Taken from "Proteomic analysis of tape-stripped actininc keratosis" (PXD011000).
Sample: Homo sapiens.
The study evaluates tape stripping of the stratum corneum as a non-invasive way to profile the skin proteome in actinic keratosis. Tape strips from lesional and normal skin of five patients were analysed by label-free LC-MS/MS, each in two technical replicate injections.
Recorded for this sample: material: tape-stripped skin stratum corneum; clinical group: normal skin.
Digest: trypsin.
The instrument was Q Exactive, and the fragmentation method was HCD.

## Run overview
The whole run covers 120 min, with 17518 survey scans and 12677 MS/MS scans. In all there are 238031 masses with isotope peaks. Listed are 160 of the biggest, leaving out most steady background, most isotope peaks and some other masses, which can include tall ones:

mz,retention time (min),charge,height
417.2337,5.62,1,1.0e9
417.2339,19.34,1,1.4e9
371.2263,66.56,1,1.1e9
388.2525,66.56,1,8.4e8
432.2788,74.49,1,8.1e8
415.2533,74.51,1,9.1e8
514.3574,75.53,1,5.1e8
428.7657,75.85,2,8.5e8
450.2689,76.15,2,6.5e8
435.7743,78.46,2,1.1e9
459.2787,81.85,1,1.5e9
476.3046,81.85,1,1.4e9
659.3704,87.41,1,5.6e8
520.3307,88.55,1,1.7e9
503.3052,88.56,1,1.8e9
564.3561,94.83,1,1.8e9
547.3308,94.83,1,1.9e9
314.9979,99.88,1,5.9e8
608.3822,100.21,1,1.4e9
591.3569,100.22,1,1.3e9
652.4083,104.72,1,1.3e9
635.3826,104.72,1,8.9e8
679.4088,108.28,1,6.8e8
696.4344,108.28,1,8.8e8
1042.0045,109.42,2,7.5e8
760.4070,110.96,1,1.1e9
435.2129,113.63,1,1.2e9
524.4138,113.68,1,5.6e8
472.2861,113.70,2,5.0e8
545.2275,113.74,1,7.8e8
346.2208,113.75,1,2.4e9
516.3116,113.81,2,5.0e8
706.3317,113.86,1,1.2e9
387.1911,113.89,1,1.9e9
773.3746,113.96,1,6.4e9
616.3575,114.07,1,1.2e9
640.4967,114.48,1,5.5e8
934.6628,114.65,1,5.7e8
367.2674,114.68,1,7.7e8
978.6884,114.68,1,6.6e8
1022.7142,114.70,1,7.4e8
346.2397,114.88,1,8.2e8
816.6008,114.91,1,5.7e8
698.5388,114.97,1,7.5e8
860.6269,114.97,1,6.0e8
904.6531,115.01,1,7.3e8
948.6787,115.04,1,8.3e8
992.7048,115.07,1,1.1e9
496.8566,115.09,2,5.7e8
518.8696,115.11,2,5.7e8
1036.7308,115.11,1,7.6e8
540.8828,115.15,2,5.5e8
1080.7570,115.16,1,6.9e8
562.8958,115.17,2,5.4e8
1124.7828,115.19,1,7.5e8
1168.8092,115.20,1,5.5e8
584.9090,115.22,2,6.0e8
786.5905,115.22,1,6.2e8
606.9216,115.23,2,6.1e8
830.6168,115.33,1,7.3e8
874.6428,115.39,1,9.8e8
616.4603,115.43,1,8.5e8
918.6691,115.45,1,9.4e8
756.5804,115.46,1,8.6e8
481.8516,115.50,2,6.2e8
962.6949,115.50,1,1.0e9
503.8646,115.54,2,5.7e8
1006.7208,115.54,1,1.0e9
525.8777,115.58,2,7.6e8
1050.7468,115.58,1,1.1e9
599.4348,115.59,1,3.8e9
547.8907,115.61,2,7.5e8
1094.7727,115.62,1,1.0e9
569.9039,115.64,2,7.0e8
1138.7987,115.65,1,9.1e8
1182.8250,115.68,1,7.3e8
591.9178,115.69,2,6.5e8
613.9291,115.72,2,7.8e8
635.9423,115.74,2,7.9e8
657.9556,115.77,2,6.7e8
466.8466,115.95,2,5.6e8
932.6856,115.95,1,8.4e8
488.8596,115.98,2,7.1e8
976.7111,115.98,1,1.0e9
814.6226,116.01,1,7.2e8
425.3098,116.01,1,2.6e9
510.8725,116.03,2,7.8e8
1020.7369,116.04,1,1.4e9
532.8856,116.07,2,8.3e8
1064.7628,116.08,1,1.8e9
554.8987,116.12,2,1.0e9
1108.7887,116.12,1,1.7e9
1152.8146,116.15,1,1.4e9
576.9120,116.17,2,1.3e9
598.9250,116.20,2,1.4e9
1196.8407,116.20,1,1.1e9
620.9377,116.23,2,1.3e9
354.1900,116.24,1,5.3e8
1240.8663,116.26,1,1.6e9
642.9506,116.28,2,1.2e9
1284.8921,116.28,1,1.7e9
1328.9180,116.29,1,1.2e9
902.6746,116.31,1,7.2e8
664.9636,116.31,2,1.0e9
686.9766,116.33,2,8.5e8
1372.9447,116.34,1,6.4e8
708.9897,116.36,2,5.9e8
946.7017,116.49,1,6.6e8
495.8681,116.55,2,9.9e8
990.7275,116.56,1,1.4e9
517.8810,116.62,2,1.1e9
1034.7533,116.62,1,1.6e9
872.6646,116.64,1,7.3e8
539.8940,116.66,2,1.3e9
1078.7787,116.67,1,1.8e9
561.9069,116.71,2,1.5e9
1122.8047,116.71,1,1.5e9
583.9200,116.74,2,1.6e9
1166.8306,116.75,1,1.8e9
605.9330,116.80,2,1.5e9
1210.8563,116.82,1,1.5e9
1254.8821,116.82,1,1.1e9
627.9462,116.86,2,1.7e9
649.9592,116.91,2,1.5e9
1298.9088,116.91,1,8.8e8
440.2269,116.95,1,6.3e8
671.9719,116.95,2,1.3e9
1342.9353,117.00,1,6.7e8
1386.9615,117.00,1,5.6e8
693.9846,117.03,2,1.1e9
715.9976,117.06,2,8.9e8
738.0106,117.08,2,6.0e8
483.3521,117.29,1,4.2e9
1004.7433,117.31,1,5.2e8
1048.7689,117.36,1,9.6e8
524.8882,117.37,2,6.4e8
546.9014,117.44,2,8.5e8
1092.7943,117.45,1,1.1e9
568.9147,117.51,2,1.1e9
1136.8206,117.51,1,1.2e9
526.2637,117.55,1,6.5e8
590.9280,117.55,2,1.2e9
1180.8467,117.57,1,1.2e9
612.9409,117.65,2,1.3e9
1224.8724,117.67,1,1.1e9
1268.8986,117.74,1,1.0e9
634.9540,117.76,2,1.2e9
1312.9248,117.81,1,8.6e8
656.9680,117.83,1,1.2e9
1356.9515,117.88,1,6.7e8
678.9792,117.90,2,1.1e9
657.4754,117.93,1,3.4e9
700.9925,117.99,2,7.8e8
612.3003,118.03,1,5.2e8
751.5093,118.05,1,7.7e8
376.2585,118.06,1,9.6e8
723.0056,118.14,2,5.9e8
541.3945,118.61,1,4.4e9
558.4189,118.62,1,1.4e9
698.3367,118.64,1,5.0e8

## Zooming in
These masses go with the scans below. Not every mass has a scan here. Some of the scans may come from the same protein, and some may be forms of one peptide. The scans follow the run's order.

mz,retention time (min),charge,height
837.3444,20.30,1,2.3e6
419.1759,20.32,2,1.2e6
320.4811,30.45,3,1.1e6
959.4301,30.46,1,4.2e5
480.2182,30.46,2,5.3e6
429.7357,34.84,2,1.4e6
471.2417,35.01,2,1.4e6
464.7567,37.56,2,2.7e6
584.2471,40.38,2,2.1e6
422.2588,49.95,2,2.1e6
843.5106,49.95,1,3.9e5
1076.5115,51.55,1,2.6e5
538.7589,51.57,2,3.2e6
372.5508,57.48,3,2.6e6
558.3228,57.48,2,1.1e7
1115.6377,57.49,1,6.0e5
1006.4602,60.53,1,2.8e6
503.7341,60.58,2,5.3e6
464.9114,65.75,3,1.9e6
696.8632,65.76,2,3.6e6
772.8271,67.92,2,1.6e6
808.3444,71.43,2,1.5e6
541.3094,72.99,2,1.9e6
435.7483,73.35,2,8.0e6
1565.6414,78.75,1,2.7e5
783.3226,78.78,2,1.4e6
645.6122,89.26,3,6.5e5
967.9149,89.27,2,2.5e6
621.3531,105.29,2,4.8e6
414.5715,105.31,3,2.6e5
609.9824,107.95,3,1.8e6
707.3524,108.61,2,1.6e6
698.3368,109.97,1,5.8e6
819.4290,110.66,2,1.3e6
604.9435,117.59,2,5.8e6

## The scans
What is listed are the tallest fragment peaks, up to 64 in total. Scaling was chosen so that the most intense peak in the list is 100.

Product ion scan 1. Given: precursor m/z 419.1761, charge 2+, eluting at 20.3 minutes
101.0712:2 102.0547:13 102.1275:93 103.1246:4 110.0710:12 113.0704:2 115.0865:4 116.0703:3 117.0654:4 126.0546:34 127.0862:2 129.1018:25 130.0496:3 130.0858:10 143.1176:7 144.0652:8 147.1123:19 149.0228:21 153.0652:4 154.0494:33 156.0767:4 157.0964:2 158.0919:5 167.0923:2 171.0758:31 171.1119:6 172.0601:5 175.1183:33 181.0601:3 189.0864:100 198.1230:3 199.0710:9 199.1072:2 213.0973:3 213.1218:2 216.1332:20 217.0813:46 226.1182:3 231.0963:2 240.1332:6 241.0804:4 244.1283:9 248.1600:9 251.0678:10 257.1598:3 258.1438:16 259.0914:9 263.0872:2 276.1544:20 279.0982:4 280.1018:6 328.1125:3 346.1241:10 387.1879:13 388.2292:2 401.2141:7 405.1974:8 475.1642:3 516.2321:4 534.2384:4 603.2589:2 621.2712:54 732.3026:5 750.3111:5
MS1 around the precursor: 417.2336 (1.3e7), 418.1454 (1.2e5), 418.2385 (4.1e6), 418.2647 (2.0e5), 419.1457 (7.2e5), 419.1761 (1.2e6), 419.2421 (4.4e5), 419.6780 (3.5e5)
Peptide: SESEEEK - secure
Ion assignments: 102.0547: immonium E; 129.1018: y1-H2O; 130.0858: y1-NH3; 147.1123: y1; 189.0864: a2; 199.0710: b2-H2O; 217.0813: b2; 258.1438: y2-H2O; 276.1544: y2; 328.1125: internal ESE-H2O; 346.1241: internal ESE; 387.1879: y3-H2O; 405.1974: y3; 475.1642: internal ESEE; 516.2321: y4-H2O; 534.2384: y4; 603.2589: y5-H2O; 621.2712: y5; 732.3026: y6-H2O; 750.3111: y6

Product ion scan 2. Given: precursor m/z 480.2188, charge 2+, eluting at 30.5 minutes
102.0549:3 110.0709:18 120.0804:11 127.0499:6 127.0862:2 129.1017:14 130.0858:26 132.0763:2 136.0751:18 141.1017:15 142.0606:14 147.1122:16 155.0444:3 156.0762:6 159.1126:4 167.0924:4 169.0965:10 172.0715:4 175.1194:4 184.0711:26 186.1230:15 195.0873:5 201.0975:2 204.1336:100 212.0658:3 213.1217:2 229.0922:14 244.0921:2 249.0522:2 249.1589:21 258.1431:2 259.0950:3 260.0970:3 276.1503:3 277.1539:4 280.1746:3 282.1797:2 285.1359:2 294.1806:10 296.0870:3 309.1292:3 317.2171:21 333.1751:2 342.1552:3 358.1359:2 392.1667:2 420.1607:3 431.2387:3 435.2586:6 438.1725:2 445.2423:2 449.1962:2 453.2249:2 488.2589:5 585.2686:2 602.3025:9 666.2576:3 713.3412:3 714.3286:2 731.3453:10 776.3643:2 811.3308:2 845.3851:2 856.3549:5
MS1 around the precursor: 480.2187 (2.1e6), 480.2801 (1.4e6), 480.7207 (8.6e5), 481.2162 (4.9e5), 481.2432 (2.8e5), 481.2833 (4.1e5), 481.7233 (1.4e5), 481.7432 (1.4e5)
Peptide: (cam)-GNENGHFK - probable
Ion assignments: 102.0549: immonium E; 110.0709: immonium H; 120.0804: immonium F; 129.1017: y1-H2O; 130.0858: y1-NH3; 147.1122: y1; 201.0975: a2; 212.0658: b2-NH3; 229.0922: b2; 277.1539: y2-NH3; 294.1806: y2; 309.1292: internal NGH; 342.1552: internal GHF; 358.1359: b3; 431.2387: y3; 438.1725: internal ENGH; 488.2589: y4; 602.3025: y5; 666.2576: b6; 713.3412: y6-H2O; 731.3453: y6; 845.3851: y7

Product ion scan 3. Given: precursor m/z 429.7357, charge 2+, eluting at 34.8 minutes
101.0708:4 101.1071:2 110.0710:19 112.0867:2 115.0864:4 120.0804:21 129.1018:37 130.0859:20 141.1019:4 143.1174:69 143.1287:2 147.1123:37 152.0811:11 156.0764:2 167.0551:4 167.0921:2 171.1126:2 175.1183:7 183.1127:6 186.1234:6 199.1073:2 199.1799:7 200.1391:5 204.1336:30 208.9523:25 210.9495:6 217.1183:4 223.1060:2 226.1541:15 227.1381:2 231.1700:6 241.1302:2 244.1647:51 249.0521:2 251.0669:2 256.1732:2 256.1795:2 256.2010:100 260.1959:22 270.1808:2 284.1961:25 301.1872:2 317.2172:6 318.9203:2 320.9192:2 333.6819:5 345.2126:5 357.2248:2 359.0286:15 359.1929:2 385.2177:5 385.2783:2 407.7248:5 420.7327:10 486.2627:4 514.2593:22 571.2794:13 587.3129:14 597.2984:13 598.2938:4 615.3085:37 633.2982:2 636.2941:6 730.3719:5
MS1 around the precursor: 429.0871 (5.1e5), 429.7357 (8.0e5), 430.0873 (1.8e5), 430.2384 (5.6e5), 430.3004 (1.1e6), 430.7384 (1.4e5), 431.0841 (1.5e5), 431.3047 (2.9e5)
Peptide: REVETPK - probable
Ion assignments: 101.1071: immonium K; 112.0867: immonium R-NH3; 129.1018: y1-H2O; 130.0859: y1-NH3; 147.1123: y1; 226.1541: y2-H2O; 227.1381: y2-NH3; 244.1647: y2; 345.2126: y3; 357.2248: a3; 385.2177: b3; 420.7327: prec-H2O++; 486.2627: a4; 514.2593: b4; 587.3129: a5; 597.2984: b5-H2O; 615.3085: b5

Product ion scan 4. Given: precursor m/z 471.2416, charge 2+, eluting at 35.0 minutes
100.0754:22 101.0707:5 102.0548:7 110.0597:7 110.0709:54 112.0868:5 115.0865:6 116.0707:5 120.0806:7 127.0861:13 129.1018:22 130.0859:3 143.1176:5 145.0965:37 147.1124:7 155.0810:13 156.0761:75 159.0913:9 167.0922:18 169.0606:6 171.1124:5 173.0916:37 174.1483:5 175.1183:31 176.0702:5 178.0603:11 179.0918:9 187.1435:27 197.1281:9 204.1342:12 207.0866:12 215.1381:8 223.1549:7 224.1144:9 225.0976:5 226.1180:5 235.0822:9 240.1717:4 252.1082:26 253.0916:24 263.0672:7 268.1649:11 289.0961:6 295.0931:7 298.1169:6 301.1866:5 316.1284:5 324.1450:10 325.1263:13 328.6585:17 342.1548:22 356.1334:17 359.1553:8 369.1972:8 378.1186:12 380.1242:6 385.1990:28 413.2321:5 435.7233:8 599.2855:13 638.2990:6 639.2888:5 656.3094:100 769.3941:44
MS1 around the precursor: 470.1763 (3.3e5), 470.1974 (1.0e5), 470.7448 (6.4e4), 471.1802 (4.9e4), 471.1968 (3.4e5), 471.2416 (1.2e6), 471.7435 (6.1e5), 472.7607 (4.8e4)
Peptide: ATLGETH(cam)R - favoured; else ATLGE(cam)THR - outside chance
The site of the modification is ambiguous.
Ion assignments, assuming the first: 102.0548: immonium E; 110.0709: immonium H; 112.0868: immonium R-NH3; 143.1176: internal LG-CO; 145.0965: a2; 155.0810: b2-H2O; 171.1124: internal LG; 173.0916: b2; 175.1183: y1; 187.1435: internal TL-CO; 197.1281: internal TL-H2O; 215.1381: internal TL; 268.1649: b3-H2O; 328.6585: y5++; 369.1972: y2; 385.1990: y6++; 435.7233: y7++; 599.2855: y4; 638.2990: y5-H2O; 639.2888: y5-NH3; 656.3094: y5; 769.3941: y6

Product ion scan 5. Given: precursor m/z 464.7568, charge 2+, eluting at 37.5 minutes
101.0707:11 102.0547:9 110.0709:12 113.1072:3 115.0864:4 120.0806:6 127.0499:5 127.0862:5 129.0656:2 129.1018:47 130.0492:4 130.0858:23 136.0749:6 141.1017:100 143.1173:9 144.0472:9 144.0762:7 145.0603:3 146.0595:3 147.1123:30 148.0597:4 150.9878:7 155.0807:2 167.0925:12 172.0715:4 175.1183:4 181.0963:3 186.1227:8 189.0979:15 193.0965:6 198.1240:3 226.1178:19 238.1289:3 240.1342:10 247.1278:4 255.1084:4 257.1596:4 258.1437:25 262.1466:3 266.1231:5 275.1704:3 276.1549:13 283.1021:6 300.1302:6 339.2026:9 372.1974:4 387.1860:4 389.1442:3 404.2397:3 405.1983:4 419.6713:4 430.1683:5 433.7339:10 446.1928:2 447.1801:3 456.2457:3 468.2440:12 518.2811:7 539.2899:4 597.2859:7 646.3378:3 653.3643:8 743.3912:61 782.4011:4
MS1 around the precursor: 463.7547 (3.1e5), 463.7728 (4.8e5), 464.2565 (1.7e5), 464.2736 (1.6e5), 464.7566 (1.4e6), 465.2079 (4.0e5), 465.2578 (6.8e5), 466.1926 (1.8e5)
Peptide: (cam)-KQLPEEK - favoured
Ion assignments: 101.0707: immonium Q; 102.0547: immonium E; 129.1018: y1-H2O; 130.0858: y1-NH3; 147.1123: y1; 186.1227: b1; 258.1437: y2-H2O; 276.1549: y2; 339.2026: internal QLP; 372.1974: y6++; 387.1860: y3-H2O; 405.1983: y3; 456.2457: prec-NH3++; 468.2440: internal QLPE; 653.3643: b5; 743.3912: y6; 782.4011: b6

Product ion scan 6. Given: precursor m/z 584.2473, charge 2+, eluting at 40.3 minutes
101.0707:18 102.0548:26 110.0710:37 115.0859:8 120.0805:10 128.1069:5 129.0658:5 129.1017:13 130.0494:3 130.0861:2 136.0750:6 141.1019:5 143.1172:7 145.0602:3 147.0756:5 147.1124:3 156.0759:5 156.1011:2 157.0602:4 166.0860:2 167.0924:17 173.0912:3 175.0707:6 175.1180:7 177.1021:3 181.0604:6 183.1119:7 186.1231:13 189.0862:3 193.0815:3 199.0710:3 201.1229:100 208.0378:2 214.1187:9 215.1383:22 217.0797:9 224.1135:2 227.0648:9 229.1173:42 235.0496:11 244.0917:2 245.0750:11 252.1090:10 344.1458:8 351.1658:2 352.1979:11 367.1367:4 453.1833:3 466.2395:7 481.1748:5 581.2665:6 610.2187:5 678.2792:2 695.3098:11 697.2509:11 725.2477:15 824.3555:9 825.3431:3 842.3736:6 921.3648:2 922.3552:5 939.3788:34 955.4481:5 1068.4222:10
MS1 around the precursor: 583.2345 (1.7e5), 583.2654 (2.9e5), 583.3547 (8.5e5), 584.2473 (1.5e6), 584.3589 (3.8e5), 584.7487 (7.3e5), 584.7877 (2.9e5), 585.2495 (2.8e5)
Peptide: VEDENDNHPV - secure
Ion assignments: 102.0548: immonium E; 110.0710: immonium H; 201.1229: a2; 215.1383: y2; 217.0797: internal ED-CO; 224.1135: internal NH-CO; 227.0648: internal ED-H2O; 229.1173: b2; 244.0917: internal EN; 245.0750: internal ED; 252.1090: internal NH; 344.1458: b3; 352.1979: y3; 367.1367: internal DNH; 466.2395: y4; 481.1748: internal NDNH; 581.2665: y5; 678.2792: y6-NH3; 695.3098: y6; 824.3555: y7; 921.3648: y8-H2O; 922.3552: y8-NH3; 939.3788: y8; 1068.4222: y9

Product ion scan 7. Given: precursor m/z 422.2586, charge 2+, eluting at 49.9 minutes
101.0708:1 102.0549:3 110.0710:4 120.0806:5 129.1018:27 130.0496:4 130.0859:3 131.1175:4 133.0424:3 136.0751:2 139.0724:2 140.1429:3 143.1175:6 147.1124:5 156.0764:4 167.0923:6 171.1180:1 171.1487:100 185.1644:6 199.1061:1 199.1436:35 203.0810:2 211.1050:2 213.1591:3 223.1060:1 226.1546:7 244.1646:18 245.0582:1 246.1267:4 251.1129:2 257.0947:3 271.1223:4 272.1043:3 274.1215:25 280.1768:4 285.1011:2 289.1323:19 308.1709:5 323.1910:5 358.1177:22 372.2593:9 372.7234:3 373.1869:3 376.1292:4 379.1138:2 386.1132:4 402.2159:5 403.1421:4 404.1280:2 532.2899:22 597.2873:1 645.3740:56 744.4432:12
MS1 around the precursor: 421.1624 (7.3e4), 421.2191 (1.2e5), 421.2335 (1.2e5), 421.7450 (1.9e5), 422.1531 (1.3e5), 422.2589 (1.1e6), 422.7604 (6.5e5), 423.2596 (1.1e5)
Peptide: VVIC(cam)KPK - secure
Ion assignments: 129.1018: y1-H2O; 130.0859: y1-NH3; 133.0424: immonium C(cam); 147.1124: y1; 171.1487: a2; 185.1644: internal VI-CO; 199.1436: b2; 213.1591: internal VI; 226.1546: y2-H2O; 244.1646: y2; 246.1267: internal IC(cam)-CO; 274.1215: internal IC(cam); 289.1323: internal C(cam)K; 323.1910: y5++; 372.2593: y3; 372.7234: y6++; 373.1869: internal VIC(cam); 402.2159: internal IC(cam)K; 532.2899: y4; 645.3740: y5; 744.4432: y6

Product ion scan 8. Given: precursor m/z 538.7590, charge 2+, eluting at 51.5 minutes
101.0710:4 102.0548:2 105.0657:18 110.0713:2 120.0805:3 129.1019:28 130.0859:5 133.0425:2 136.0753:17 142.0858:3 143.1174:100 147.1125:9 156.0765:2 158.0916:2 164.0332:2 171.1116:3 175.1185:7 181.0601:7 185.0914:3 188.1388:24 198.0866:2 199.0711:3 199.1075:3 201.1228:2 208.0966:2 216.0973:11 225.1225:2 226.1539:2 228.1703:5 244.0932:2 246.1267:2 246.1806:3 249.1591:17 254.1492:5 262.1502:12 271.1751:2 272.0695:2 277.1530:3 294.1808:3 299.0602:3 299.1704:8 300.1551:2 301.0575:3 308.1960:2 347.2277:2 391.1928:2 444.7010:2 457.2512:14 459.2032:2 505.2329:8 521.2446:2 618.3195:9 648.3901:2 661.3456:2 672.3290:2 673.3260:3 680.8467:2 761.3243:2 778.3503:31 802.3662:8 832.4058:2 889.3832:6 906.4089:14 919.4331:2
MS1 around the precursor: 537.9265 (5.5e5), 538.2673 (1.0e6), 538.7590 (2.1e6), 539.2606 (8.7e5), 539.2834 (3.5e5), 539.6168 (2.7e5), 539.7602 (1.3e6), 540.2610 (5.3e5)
Peptide: (cam)-LQC(cam)LNESR - probable
Ion assignments: 101.0710: immonium Q; 102.0548: immonium E; 133.0425: immonium C(cam); 143.1174: a1; 158.0916: y1-NH3; 171.1116: b1; 175.1185: y1; 216.0973: internal NE-CO; 244.0932: internal NE; 262.1502: y2; 271.1751: a2; 299.1704: b2; 391.1928: y3; 444.7010: y7-H2O++; 459.2032: b3; 505.2329: y4; 618.3195: y5; 761.3243: y6-NH3; 778.3503: y6; 889.3832: y7-NH3; 906.4089: y7

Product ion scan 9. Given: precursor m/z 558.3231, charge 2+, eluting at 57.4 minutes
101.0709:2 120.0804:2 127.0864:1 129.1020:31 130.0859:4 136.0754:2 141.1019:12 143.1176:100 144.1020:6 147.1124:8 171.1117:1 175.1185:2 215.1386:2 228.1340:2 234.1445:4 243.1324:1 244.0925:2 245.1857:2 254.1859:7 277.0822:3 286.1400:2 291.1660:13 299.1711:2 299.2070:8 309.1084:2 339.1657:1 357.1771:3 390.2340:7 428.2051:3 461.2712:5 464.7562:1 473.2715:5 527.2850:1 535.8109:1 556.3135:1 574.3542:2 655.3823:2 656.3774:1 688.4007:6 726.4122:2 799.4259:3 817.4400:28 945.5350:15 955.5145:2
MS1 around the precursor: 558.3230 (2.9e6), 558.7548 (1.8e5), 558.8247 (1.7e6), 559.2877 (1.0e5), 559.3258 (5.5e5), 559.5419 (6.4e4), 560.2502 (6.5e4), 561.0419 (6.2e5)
Peptide: (cam)-IKENLAVGSK - probable
Ion assignments: 129.1020: y1-H2O; 130.0859: y1-NH3; 143.1176: a1; 147.1124: y1; 171.1117: b1; 228.1340: internal NL; 234.1445: y2; 244.0925: internal EN; 291.1660: y3; 299.1711: internal NLA; 299.2070: b2; 339.1657: internal ENL-H2O; 357.1771: internal ENL; 390.2340: y4; 461.2712: y5; 464.7562: y9-NH3++; 473.2715: y9++; 574.3542: y6; 655.3823: b5; 688.4007: y7; 726.4122: b6; 799.4259: y8-H2O; 817.4400: y8; 945.5350: y9

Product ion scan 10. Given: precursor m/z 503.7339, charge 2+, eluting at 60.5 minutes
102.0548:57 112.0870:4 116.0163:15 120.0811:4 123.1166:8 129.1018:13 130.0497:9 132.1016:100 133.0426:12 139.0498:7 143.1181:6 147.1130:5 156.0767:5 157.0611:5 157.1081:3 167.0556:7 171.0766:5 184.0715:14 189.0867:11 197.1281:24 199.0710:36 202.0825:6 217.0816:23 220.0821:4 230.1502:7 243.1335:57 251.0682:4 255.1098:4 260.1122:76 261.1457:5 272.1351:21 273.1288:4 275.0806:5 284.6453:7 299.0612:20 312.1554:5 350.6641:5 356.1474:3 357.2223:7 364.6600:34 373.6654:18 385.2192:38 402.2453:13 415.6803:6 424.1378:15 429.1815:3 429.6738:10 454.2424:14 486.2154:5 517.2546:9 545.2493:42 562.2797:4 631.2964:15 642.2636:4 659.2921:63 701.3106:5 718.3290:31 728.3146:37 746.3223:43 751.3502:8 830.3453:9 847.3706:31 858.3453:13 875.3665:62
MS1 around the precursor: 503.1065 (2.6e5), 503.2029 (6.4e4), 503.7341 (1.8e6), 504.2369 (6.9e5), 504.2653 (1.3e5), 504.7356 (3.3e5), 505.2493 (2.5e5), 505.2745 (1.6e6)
Peptide: RDLC(cam)NSEL - secure
Ion assignments: 102.0548: immonium E; 112.0870: immonium R-NH3; 132.1016: y1; 133.0426: immonium C(cam); 184.0715: internal NS-H2O; 189.0867: internal SE-CO; 199.0710: internal SE-H2O; 202.0825: internal NS; 217.0816: internal SE; 243.1335: y2-H2O; 255.1098: b2-NH3; 261.1457: y2; 272.1351: b2; 273.1288: b4++; 275.0806: internal C(cam)N; 357.2223: a3; 364.6600: b6-H2O++; 373.6654: b6++; 385.2192: b3; 429.1815: b7-H2O++; 429.6738: b7-NH3++; 517.2546: a4; 545.2493: b4; 631.2964: a5; 642.2636: b5-NH3; 659.2921: b5; 718.3290: a6; 728.3146: b6-H2O; 746.3223: b6; 847.3706: a7; 858.3453: b7-NH3; 875.3665: b7

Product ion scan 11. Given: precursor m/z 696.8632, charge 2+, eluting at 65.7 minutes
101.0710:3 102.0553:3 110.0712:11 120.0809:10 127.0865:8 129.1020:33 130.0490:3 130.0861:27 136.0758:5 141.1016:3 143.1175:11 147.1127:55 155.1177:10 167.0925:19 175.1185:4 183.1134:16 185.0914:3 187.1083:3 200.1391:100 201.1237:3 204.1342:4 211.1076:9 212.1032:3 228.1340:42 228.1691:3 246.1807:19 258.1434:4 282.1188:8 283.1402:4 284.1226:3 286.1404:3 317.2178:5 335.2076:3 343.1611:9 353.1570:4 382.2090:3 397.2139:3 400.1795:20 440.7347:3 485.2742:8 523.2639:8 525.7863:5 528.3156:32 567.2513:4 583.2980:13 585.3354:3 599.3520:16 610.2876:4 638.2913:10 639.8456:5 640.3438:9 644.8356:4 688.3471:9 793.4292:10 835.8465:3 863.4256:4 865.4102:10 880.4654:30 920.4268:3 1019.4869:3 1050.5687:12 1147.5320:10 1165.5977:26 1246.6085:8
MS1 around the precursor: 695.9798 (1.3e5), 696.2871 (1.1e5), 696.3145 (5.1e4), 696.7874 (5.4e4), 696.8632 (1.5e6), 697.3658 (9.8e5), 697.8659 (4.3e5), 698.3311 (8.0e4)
Peptide: NLDGISH(cam)APNAVK - probable
Ion assignments: 110.0712: immonium H; 129.1020: y1-H2O; 130.0861: y1-NH3; 147.1127: y1; 183.1134: internal IS-H2O; 200.1391: a2; 201.1237: internal IS; 211.1076: b2-NH3; 212.1032: internal PN; 228.1340: b2; 228.1691: y2-H2O; 246.1807: y2; 258.1434: internal GIS; 282.1188: internal SH(cam); 283.1402: internal APN; 286.1404: internal LDG; 317.2178: y3; 343.1611: b3; 353.1570: internal SH(cam)A; 382.2090: internal PNAV; 397.2139: y7++; 400.1795: b4; 440.7347: y8++; 525.7863: y10++; 528.3156: y5; 583.2980: y11++; 599.3520: y6; 639.8456: y12++; 688.3471: prec-NH3++; 793.4292: y7; 863.4256: y8-NH3; 865.4102: b8; 880.4654: y8; 1050.5687: y10; 1147.5320: b11; 1165.5977: y11; 1246.6085: b12

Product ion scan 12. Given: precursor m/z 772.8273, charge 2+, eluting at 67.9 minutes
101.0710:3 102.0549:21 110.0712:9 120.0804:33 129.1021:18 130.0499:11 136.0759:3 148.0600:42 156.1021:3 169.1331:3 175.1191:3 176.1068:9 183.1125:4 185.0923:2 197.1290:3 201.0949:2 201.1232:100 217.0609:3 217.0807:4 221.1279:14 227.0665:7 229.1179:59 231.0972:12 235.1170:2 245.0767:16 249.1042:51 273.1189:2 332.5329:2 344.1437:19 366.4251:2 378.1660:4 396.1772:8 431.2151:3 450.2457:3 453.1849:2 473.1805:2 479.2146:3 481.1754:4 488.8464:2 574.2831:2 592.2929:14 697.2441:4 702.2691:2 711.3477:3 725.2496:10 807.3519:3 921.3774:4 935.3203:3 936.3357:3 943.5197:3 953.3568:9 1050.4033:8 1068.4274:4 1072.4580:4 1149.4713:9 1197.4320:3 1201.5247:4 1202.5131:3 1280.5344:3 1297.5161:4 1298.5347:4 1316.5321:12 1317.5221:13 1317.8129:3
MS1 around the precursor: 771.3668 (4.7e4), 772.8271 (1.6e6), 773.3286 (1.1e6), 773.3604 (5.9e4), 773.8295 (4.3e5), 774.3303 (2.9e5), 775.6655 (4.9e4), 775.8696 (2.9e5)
Relative to scan 6, the neutral mass is about 377.16 Da heavier. The peaks in common include that scan's b2 and b3. Shifted by that mass: that scan's y2 to 592.2929 (y5 here), y6 to 1072.4580 (y9 here), y7 to 1201.5247 (y10 here), y8 to 1316.5321 (y11 here).
Peptide: VEDENDNHPVFTE - secure
Ion assignments: 102.0549: immonium E; 110.0712: immonium H; 120.0804: immonium F; 130.0499: y1-H2O; 148.0600: y1; 169.1331: internal PV-CO; 197.1290: internal PV; 201.1232: a2; 217.0807: internal ED-CO; 227.0665: internal ED-H2O; 229.1179: b2; 231.0972: y2-H2O; 235.1170: internal HP; 245.0767: internal ED; 249.1042: y2; 344.1437: b3; 378.1660: y3-H2O; 396.1772: y3; 473.1805: b4; 481.1754: internal NDNH; 574.2831: y5-H2O; 592.2929: y5; 702.2691: b6; 711.3477: y6-H2O; 936.3357: b8-NH3; 953.3568: b8; 1050.4033: b9; 1072.4580: y9; 1149.4713: b10; 1201.5247: y10; 1298.5347: y11-H2O; 1316.5321: y11

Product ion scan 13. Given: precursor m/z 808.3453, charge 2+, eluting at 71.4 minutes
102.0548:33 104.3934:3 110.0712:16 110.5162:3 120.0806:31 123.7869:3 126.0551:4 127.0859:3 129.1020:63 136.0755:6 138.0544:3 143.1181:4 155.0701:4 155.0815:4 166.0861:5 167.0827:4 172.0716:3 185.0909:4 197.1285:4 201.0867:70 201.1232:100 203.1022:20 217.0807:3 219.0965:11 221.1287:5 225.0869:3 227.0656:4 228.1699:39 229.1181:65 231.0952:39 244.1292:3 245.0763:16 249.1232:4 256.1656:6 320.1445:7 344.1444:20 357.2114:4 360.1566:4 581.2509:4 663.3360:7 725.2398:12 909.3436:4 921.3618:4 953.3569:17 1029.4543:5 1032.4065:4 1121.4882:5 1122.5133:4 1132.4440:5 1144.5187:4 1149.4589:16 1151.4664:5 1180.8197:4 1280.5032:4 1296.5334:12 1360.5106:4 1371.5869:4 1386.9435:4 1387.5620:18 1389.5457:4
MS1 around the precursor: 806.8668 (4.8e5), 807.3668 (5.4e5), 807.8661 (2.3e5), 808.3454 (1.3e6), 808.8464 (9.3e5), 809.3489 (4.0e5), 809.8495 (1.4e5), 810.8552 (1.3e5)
Compared with scan 12, the neutral mass is about 71.04 Da heavier. Shared peaks include scan 12's b2, b3, b8 and b10. Shifted by that mass: scan 12's y1 to 219.0965 (y2 here), y2 to 320.1445 (y3 here), y5 to 663.3360 (y6 here), y11 to 1387.5620 (y12 here).
Peptide: VEDENDNHPVFTEA - secure
Ion assignments: 102.0548: immonium E; 110.0712: immonium H; 120.0806: immonium F; 197.1285: internal PV; 201.0867: y2-H2O; 201.1232: a2; 203.1022: internal TE-CO; 217.0807: internal ED-CO; 219.0965: y2; 221.1287: internal FT-CO; 227.0656: internal ED-H2O; 229.1181: b2; 231.0952: internal TE; 245.0763: internal ED; 249.1232: internal FT; 320.1445: y3; 344.1444: b3; 663.3360: y6; 953.3569: b8; 1029.4543: y9; 1032.4065: b9-H2O; 1121.4882: a10; 1132.4440: b10-NH3; 1149.4589: b10; 1296.5334: b11; 1387.5620: y12

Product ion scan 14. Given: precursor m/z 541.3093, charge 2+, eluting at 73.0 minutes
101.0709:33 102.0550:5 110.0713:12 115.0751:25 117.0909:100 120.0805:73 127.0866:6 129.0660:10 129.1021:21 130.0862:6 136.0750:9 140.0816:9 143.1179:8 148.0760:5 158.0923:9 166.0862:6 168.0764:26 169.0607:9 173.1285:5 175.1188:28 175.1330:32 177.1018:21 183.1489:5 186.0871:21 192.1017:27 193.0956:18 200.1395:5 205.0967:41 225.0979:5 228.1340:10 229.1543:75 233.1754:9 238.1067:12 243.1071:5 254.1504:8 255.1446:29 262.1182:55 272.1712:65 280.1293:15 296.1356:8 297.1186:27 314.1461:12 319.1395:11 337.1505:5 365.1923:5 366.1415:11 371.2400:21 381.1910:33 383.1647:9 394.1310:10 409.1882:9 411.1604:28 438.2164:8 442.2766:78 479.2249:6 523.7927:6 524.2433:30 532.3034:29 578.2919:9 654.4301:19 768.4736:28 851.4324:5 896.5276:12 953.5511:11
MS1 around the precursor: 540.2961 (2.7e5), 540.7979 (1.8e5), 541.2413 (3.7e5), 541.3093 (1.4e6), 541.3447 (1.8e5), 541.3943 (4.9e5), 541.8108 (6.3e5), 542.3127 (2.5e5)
Peptide: QGQNLVAVPR - secure
Ion assignments: 101.0709: a1; 158.0923: a2; 168.0764: b2-H2O; 169.0607: b2-NH3; 175.1188: y1; 186.0871: b2; 200.1395: internal NL-CO; 228.1340: internal NL; 243.1071: internal QN; 255.1446: y2-NH3; 272.1712: y2; 296.1356: b3-H2O; 297.1186: b3-NH3; 314.1461: b3; 371.2400: y3; 411.1604: b4-NH3; 442.2766: y4; 524.2433: b5-NH3; 532.3034: prec-H2O++; 654.4301: y6; 768.4736: y7; 896.5276: y8; 953.5511: y9

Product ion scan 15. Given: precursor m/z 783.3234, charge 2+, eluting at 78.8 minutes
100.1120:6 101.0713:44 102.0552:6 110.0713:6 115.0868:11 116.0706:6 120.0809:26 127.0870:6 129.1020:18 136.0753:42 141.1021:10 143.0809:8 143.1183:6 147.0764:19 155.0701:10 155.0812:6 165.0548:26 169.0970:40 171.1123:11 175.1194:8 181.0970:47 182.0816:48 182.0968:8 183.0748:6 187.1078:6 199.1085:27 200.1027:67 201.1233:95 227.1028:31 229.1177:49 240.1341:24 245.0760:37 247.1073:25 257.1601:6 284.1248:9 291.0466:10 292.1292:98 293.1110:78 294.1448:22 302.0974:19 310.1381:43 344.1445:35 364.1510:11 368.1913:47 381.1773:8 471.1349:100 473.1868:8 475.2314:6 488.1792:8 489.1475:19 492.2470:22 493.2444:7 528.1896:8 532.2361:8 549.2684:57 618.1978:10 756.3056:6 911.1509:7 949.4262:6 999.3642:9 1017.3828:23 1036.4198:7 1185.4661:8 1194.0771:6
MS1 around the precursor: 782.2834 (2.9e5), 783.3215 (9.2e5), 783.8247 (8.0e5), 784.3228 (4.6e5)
Peptide: DLDEGPEC(cam)TPAAQY - secure
Ion assignments: 101.0713: immonium Q; 102.0552: immonium E; 136.0753: immonium Y; 182.0816: y1; 201.1233: a2; 229.1177: b2; 240.1341: internal PAA; 284.1248: internal EGP; 292.1292: y2-H2O; 293.1110: y2-NH3; 302.0974: internal DEG; 310.1381: y2; 344.1445: b3; 364.1510: y3-NH3; 368.1913: internal PAAQ; 381.1773: y3; 473.1868: b4; 488.1792: internal PEC(cam)T; 532.2361: y5-NH3; 549.2684: y5; 756.3056: b7; 999.3642: b9-H2O; 1017.3828: b9; 1036.4198: y9; 1185.4661: b11

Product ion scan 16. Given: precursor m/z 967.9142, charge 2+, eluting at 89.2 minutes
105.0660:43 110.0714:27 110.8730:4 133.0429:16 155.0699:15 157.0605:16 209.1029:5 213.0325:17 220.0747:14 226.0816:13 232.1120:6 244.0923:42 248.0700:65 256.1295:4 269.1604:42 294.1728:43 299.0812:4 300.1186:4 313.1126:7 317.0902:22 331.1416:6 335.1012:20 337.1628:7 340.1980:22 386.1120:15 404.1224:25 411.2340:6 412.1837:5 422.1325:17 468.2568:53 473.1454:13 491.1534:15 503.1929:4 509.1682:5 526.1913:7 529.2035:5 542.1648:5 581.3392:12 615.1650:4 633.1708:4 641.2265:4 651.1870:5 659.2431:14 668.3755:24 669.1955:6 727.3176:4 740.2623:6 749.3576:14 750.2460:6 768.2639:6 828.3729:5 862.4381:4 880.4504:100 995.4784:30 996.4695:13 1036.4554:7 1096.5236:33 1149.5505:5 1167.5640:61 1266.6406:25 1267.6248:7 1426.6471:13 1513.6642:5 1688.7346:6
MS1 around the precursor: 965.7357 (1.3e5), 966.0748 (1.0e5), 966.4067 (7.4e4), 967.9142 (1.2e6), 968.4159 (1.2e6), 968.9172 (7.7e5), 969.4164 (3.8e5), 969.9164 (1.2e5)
Peptide: SC(cam)SSSC(cam)VATDPDSIGAAHL - secure
Ion assignments: 110.0714: immonium H; 133.0429: immonium C(cam); 209.1029: internal AH; 220.0747: a2; 248.0700: b2; 269.1604: y2; 300.1186: internal PDS; 317.0902: b3-H2O; 331.1416: internal C(cam)VA; 335.1012: b3; 337.1628: internal GAAH; 340.1980: y3; 404.1224: b4-H2O; 411.2340: y4; 422.1325: b4; 468.2568: y5; 491.1534: b5-H2O; 509.1682: b5; 581.3392: y6; 651.1870: b6-H2O; 668.3755: y7; 669.1955: b6; 750.2460: b7-H2O; 768.2639: b7; 862.4381: y9-H2O; 880.4504: y9; 995.4784: y10; 1096.5236: y11; 1149.5505: y12-H2O; 1167.5640: y12; 1266.6406: y13; 1426.6471: y14

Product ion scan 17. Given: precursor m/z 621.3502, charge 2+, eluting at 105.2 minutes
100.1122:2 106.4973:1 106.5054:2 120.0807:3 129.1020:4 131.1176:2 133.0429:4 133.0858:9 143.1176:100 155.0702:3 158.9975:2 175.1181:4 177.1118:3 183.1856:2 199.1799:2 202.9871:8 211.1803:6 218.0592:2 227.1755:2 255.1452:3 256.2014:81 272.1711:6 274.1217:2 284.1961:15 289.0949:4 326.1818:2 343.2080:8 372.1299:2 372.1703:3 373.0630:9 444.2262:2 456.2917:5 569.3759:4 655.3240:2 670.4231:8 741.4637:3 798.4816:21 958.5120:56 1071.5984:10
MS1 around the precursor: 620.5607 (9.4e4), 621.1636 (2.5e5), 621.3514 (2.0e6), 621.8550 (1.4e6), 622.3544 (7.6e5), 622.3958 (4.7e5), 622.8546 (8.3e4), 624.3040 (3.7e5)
Peptide: (cam)-LLC(cam)GATLIAPR - probable
Ion assignments: 133.0429: immonium C(cam); 143.1176: a1; 175.1181: y1; 199.1799: internal LI-CO; 218.0592: internal C(cam)G; 227.1755: internal LI; 255.1452: y2-NH3; 256.2014: a2; 272.1711: y2; 274.1217: internal LC(cam); 284.1961: b2; 289.0949: internal C(cam)GA; 326.1818: y3-NH3; 343.2080: y3; 444.2262: b3; 456.2917: y4; 569.3759: y5; 655.3240: b6-H2O; 670.4231: y6; 741.4637: y7; 798.4816: y8; 958.5120: y9; 1071.5984: y10

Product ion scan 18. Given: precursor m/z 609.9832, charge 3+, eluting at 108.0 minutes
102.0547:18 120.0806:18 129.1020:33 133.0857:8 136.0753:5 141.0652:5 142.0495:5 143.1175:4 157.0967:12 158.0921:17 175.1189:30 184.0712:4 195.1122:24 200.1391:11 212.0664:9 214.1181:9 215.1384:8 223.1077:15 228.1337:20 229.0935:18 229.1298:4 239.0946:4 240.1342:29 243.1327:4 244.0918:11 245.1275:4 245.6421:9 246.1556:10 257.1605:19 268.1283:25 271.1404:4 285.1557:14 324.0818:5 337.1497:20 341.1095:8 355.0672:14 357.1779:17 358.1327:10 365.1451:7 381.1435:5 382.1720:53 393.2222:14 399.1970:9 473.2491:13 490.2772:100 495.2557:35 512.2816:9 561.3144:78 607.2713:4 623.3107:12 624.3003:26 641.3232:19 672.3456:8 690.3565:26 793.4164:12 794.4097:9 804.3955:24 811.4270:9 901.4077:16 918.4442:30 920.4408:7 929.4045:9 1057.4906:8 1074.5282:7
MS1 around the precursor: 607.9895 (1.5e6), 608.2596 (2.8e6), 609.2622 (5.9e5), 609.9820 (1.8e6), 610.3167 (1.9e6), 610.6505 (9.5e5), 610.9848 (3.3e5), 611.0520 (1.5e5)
Peptide: (cam)-QVNLEIGVNNEAPFAR - uncertain
Ion assignments: 102.0547: immonium E; 120.0806: immonium F; 129.1020: internal GV-CO; 157.0967: internal GV; 158.0921: a1; 175.1189: y1; 200.1391: internal NL-CO; 214.1181: internal VN; 215.1384: internal LE-CO; 228.1337: internal NL; 229.0935: internal NN; 229.1298: y2-NH3; 243.1327: internal LE; 244.0918: internal NE; 245.1275: internal PF; 245.6421: y4++; 246.1556: y2; 257.1605: a2; 268.1283: b2-NH3; 271.1404: internal GVN; 285.1557: b2; 357.1779: internal NLE; 358.1327: internal NNE; 382.1720: b3-NH3; 393.2222: y3; 399.1970: b3; 473.2491: y4-NH3; 490.2772: y4; 495.2557: b4-NH3; 512.2816: b4; 561.3144: y5; 623.3107: b5-H2O; 624.3003: b5-NH3; 641.3232: b5; 672.3456: y6-H2O; 690.3565: y6; 793.4164: b7-H2O; 794.4097: b7-NH3; 804.3955: y7; 811.4270: b7; 901.4077: y8-NH3; 918.4442: y8; 1074.5282: y10

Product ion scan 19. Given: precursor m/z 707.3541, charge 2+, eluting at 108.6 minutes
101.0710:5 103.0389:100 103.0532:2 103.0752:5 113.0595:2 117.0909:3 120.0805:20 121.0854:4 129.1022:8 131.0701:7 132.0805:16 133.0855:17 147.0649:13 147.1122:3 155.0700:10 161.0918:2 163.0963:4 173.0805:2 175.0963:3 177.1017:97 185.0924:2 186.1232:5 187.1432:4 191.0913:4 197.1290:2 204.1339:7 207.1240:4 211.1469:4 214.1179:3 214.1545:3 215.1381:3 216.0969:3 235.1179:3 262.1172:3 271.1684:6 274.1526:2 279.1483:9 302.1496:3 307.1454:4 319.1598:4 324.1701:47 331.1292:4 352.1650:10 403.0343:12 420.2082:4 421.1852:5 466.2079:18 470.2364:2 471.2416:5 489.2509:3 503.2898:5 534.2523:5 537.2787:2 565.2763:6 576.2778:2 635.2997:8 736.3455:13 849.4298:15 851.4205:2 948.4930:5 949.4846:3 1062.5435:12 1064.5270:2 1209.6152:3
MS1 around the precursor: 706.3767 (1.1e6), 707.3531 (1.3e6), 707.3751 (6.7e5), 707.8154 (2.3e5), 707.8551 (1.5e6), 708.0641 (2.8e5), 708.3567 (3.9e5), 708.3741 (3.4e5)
Peptide: (cam)-FFNVLTTNTDGK - probable
Ion assignments: 120.0805: immonium F; 121.0854: immonium F iso1; 129.1022: y1-H2O; 147.1122: y1; 177.1017: a1; 186.1232: y2-H2O; 187.1432: internal LT-CO; 197.1290: internal LT-H2O; 204.1339: y2; 214.1179: internal NV; 215.1381: internal LT; 216.0969: internal TN; 262.1172: internal FN; 319.1598: y3; 324.1701: a2; 352.1650: b2; 420.2082: y4; 466.2079: b3; 534.2523: y5; 537.2787: a4; 565.2763: b4; 635.2997: y6; 736.3455: y7; 849.4298: y8; 948.4930: y9; 1062.5435: y10; 1209.6152: y11

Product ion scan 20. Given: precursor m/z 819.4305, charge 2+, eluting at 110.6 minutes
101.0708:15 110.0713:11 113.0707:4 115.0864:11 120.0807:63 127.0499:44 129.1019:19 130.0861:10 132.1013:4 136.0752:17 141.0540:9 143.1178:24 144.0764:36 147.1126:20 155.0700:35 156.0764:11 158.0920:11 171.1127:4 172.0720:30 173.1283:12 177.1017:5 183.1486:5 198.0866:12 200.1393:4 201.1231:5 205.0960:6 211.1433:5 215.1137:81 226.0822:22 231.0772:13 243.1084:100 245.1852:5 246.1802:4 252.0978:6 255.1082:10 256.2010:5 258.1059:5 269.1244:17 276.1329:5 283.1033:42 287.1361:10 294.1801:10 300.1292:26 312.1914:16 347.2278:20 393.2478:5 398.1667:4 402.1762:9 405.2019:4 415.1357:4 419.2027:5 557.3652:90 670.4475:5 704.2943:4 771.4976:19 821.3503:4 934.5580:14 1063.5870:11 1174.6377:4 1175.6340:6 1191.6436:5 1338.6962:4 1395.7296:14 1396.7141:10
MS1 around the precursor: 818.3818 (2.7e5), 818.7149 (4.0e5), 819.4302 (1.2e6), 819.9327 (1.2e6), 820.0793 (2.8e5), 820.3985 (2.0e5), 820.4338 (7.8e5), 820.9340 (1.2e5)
Peptide: (cam)-NAGFQEYTIPITVK - favoured
Ion assignments: 101.0708: immonium Q; 120.0807: immonium F; 129.1019: y1-H2O; 130.0861: y1-NH3; 136.0752: immonium Y; 144.0764: a1; 147.1126: y1; 172.0720: b1; 173.1283: internal TV-CO; 177.1017: internal GF-CO; 183.1486: internal IP-CO; 201.1231: internal TV; 205.0960: internal GF; 211.1433: internal IP; 215.1137: a2; 226.0822: b2-NH3; 243.1084: b2; 246.1802: y2; 258.1059: internal QE; 276.1329: internal FQ; 283.1033: b3-NH3; 294.1801: internal TIP-H2O; 300.1292: b3; 312.1914: internal TIP; 347.2278: y3; 557.3652: y5; 670.4475: y6; 704.2943: b6; 771.4976: y7; 934.5580: y8; 1063.5870: y9; 1174.6377: y10-NH3; 1175.6340: y10-NH3 iso1; 1191.6436: y10; 1395.7296: y12

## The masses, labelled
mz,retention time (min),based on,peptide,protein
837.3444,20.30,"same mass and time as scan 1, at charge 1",SESEEEK,GGH
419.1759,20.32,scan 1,SESEEEK,GGH
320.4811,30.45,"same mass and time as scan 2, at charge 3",(cam)-GNENGHFK,DSC3
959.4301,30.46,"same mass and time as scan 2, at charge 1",(cam)-GNENGHFK,DSC3
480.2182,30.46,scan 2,(cam)-GNENGHFK,DSC3
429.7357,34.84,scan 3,REVETPK,DSC3
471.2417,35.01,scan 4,ATLGETH(cam)R (uncertain),"GBA1, if the peptide is right"
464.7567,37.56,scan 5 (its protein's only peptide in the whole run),(cam)-KQLPEEK (uncertain),"TYR, if the peptide is right (rests on one peptide)"
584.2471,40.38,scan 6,VEDENDNHPV,DSC3
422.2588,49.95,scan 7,VVIC(cam)KPK,DSC3
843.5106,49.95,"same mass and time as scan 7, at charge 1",VVIC(cam)KPK,DSC3
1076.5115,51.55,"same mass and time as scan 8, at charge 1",(cam)-LQC(cam)LNESR,PITHD1
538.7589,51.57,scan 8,(cam)-LQC(cam)LNESR,PITHD1
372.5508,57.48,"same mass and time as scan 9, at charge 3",(cam)-IKENLAVGSK,DSC3
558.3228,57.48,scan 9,(cam)-IKENLAVGSK,DSC3
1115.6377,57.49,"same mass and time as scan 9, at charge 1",(cam)-IKENLAVGSK,DSC3
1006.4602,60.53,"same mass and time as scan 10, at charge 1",RDLC(cam)NSEL,SLURP1
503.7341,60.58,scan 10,RDLC(cam)NSEL,SLURP1
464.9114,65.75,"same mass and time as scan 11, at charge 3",NLDGISH(cam)APNAVK,GGH
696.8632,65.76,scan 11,NLDGISH(cam)APNAVK,GGH
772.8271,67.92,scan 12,VEDENDNHPVFTE,DSC3
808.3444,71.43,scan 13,VEDENDNHPVFTEA,DSC3
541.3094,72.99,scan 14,QGQNLVAVPR,IL36G
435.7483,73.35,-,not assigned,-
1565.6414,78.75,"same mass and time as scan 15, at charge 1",DLDEGPEC(cam)TPAAQY,DSC3
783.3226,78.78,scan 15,DLDEGPEC(cam)TPAAQY,DSC3
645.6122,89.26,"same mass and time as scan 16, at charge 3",SC(cam)SSSC(cam)VATDPDSIGAAHL,SLURP1
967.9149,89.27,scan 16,SC(cam)SSSC(cam)VATDPDSIGAAHL,SLURP1
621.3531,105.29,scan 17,(cam)-LLC(cam)GATLIAPR,KLK11
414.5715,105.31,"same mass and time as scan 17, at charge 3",(cam)-LLC(cam)GATLIAPR,KLK11
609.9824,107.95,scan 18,(cam)-QVNLEIGVNNEAPFAR (uncertain),"DSC3, if the peptide is right"
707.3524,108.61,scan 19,(cam)-FFNVLTTNTDGK,GGH
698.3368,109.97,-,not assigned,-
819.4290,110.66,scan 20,(cam)-NAGFQEYTIPITVK (uncertain),"DSC3, if the peptide is right"
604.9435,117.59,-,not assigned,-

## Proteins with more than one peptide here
- Scans 1, 11 and 19: 3 peptides of Gamma-glutamyl hydrolase (GGH, Q92820). These scans cover residues 213-224, 254-266 and 288-294 of its 318 residues.
- Scans 2, 3, 6, 7, 9, 12, 13 and 15: 8 peptides of Desmocollin-3 (DSC3, Q14574). These scans cover residues 233-246, 398-405, 464-477, 480-489, 535-541 and 582-588 of its 896 residues. Scans 18 and 20 may belong here too.
- Scans 10 and 16: 2 peptides of Secreted Ly-6/uPAR-related protein 1 (SLURP1, P55000). These scans cover residues 72-90 and 96-103 of its 103 residues.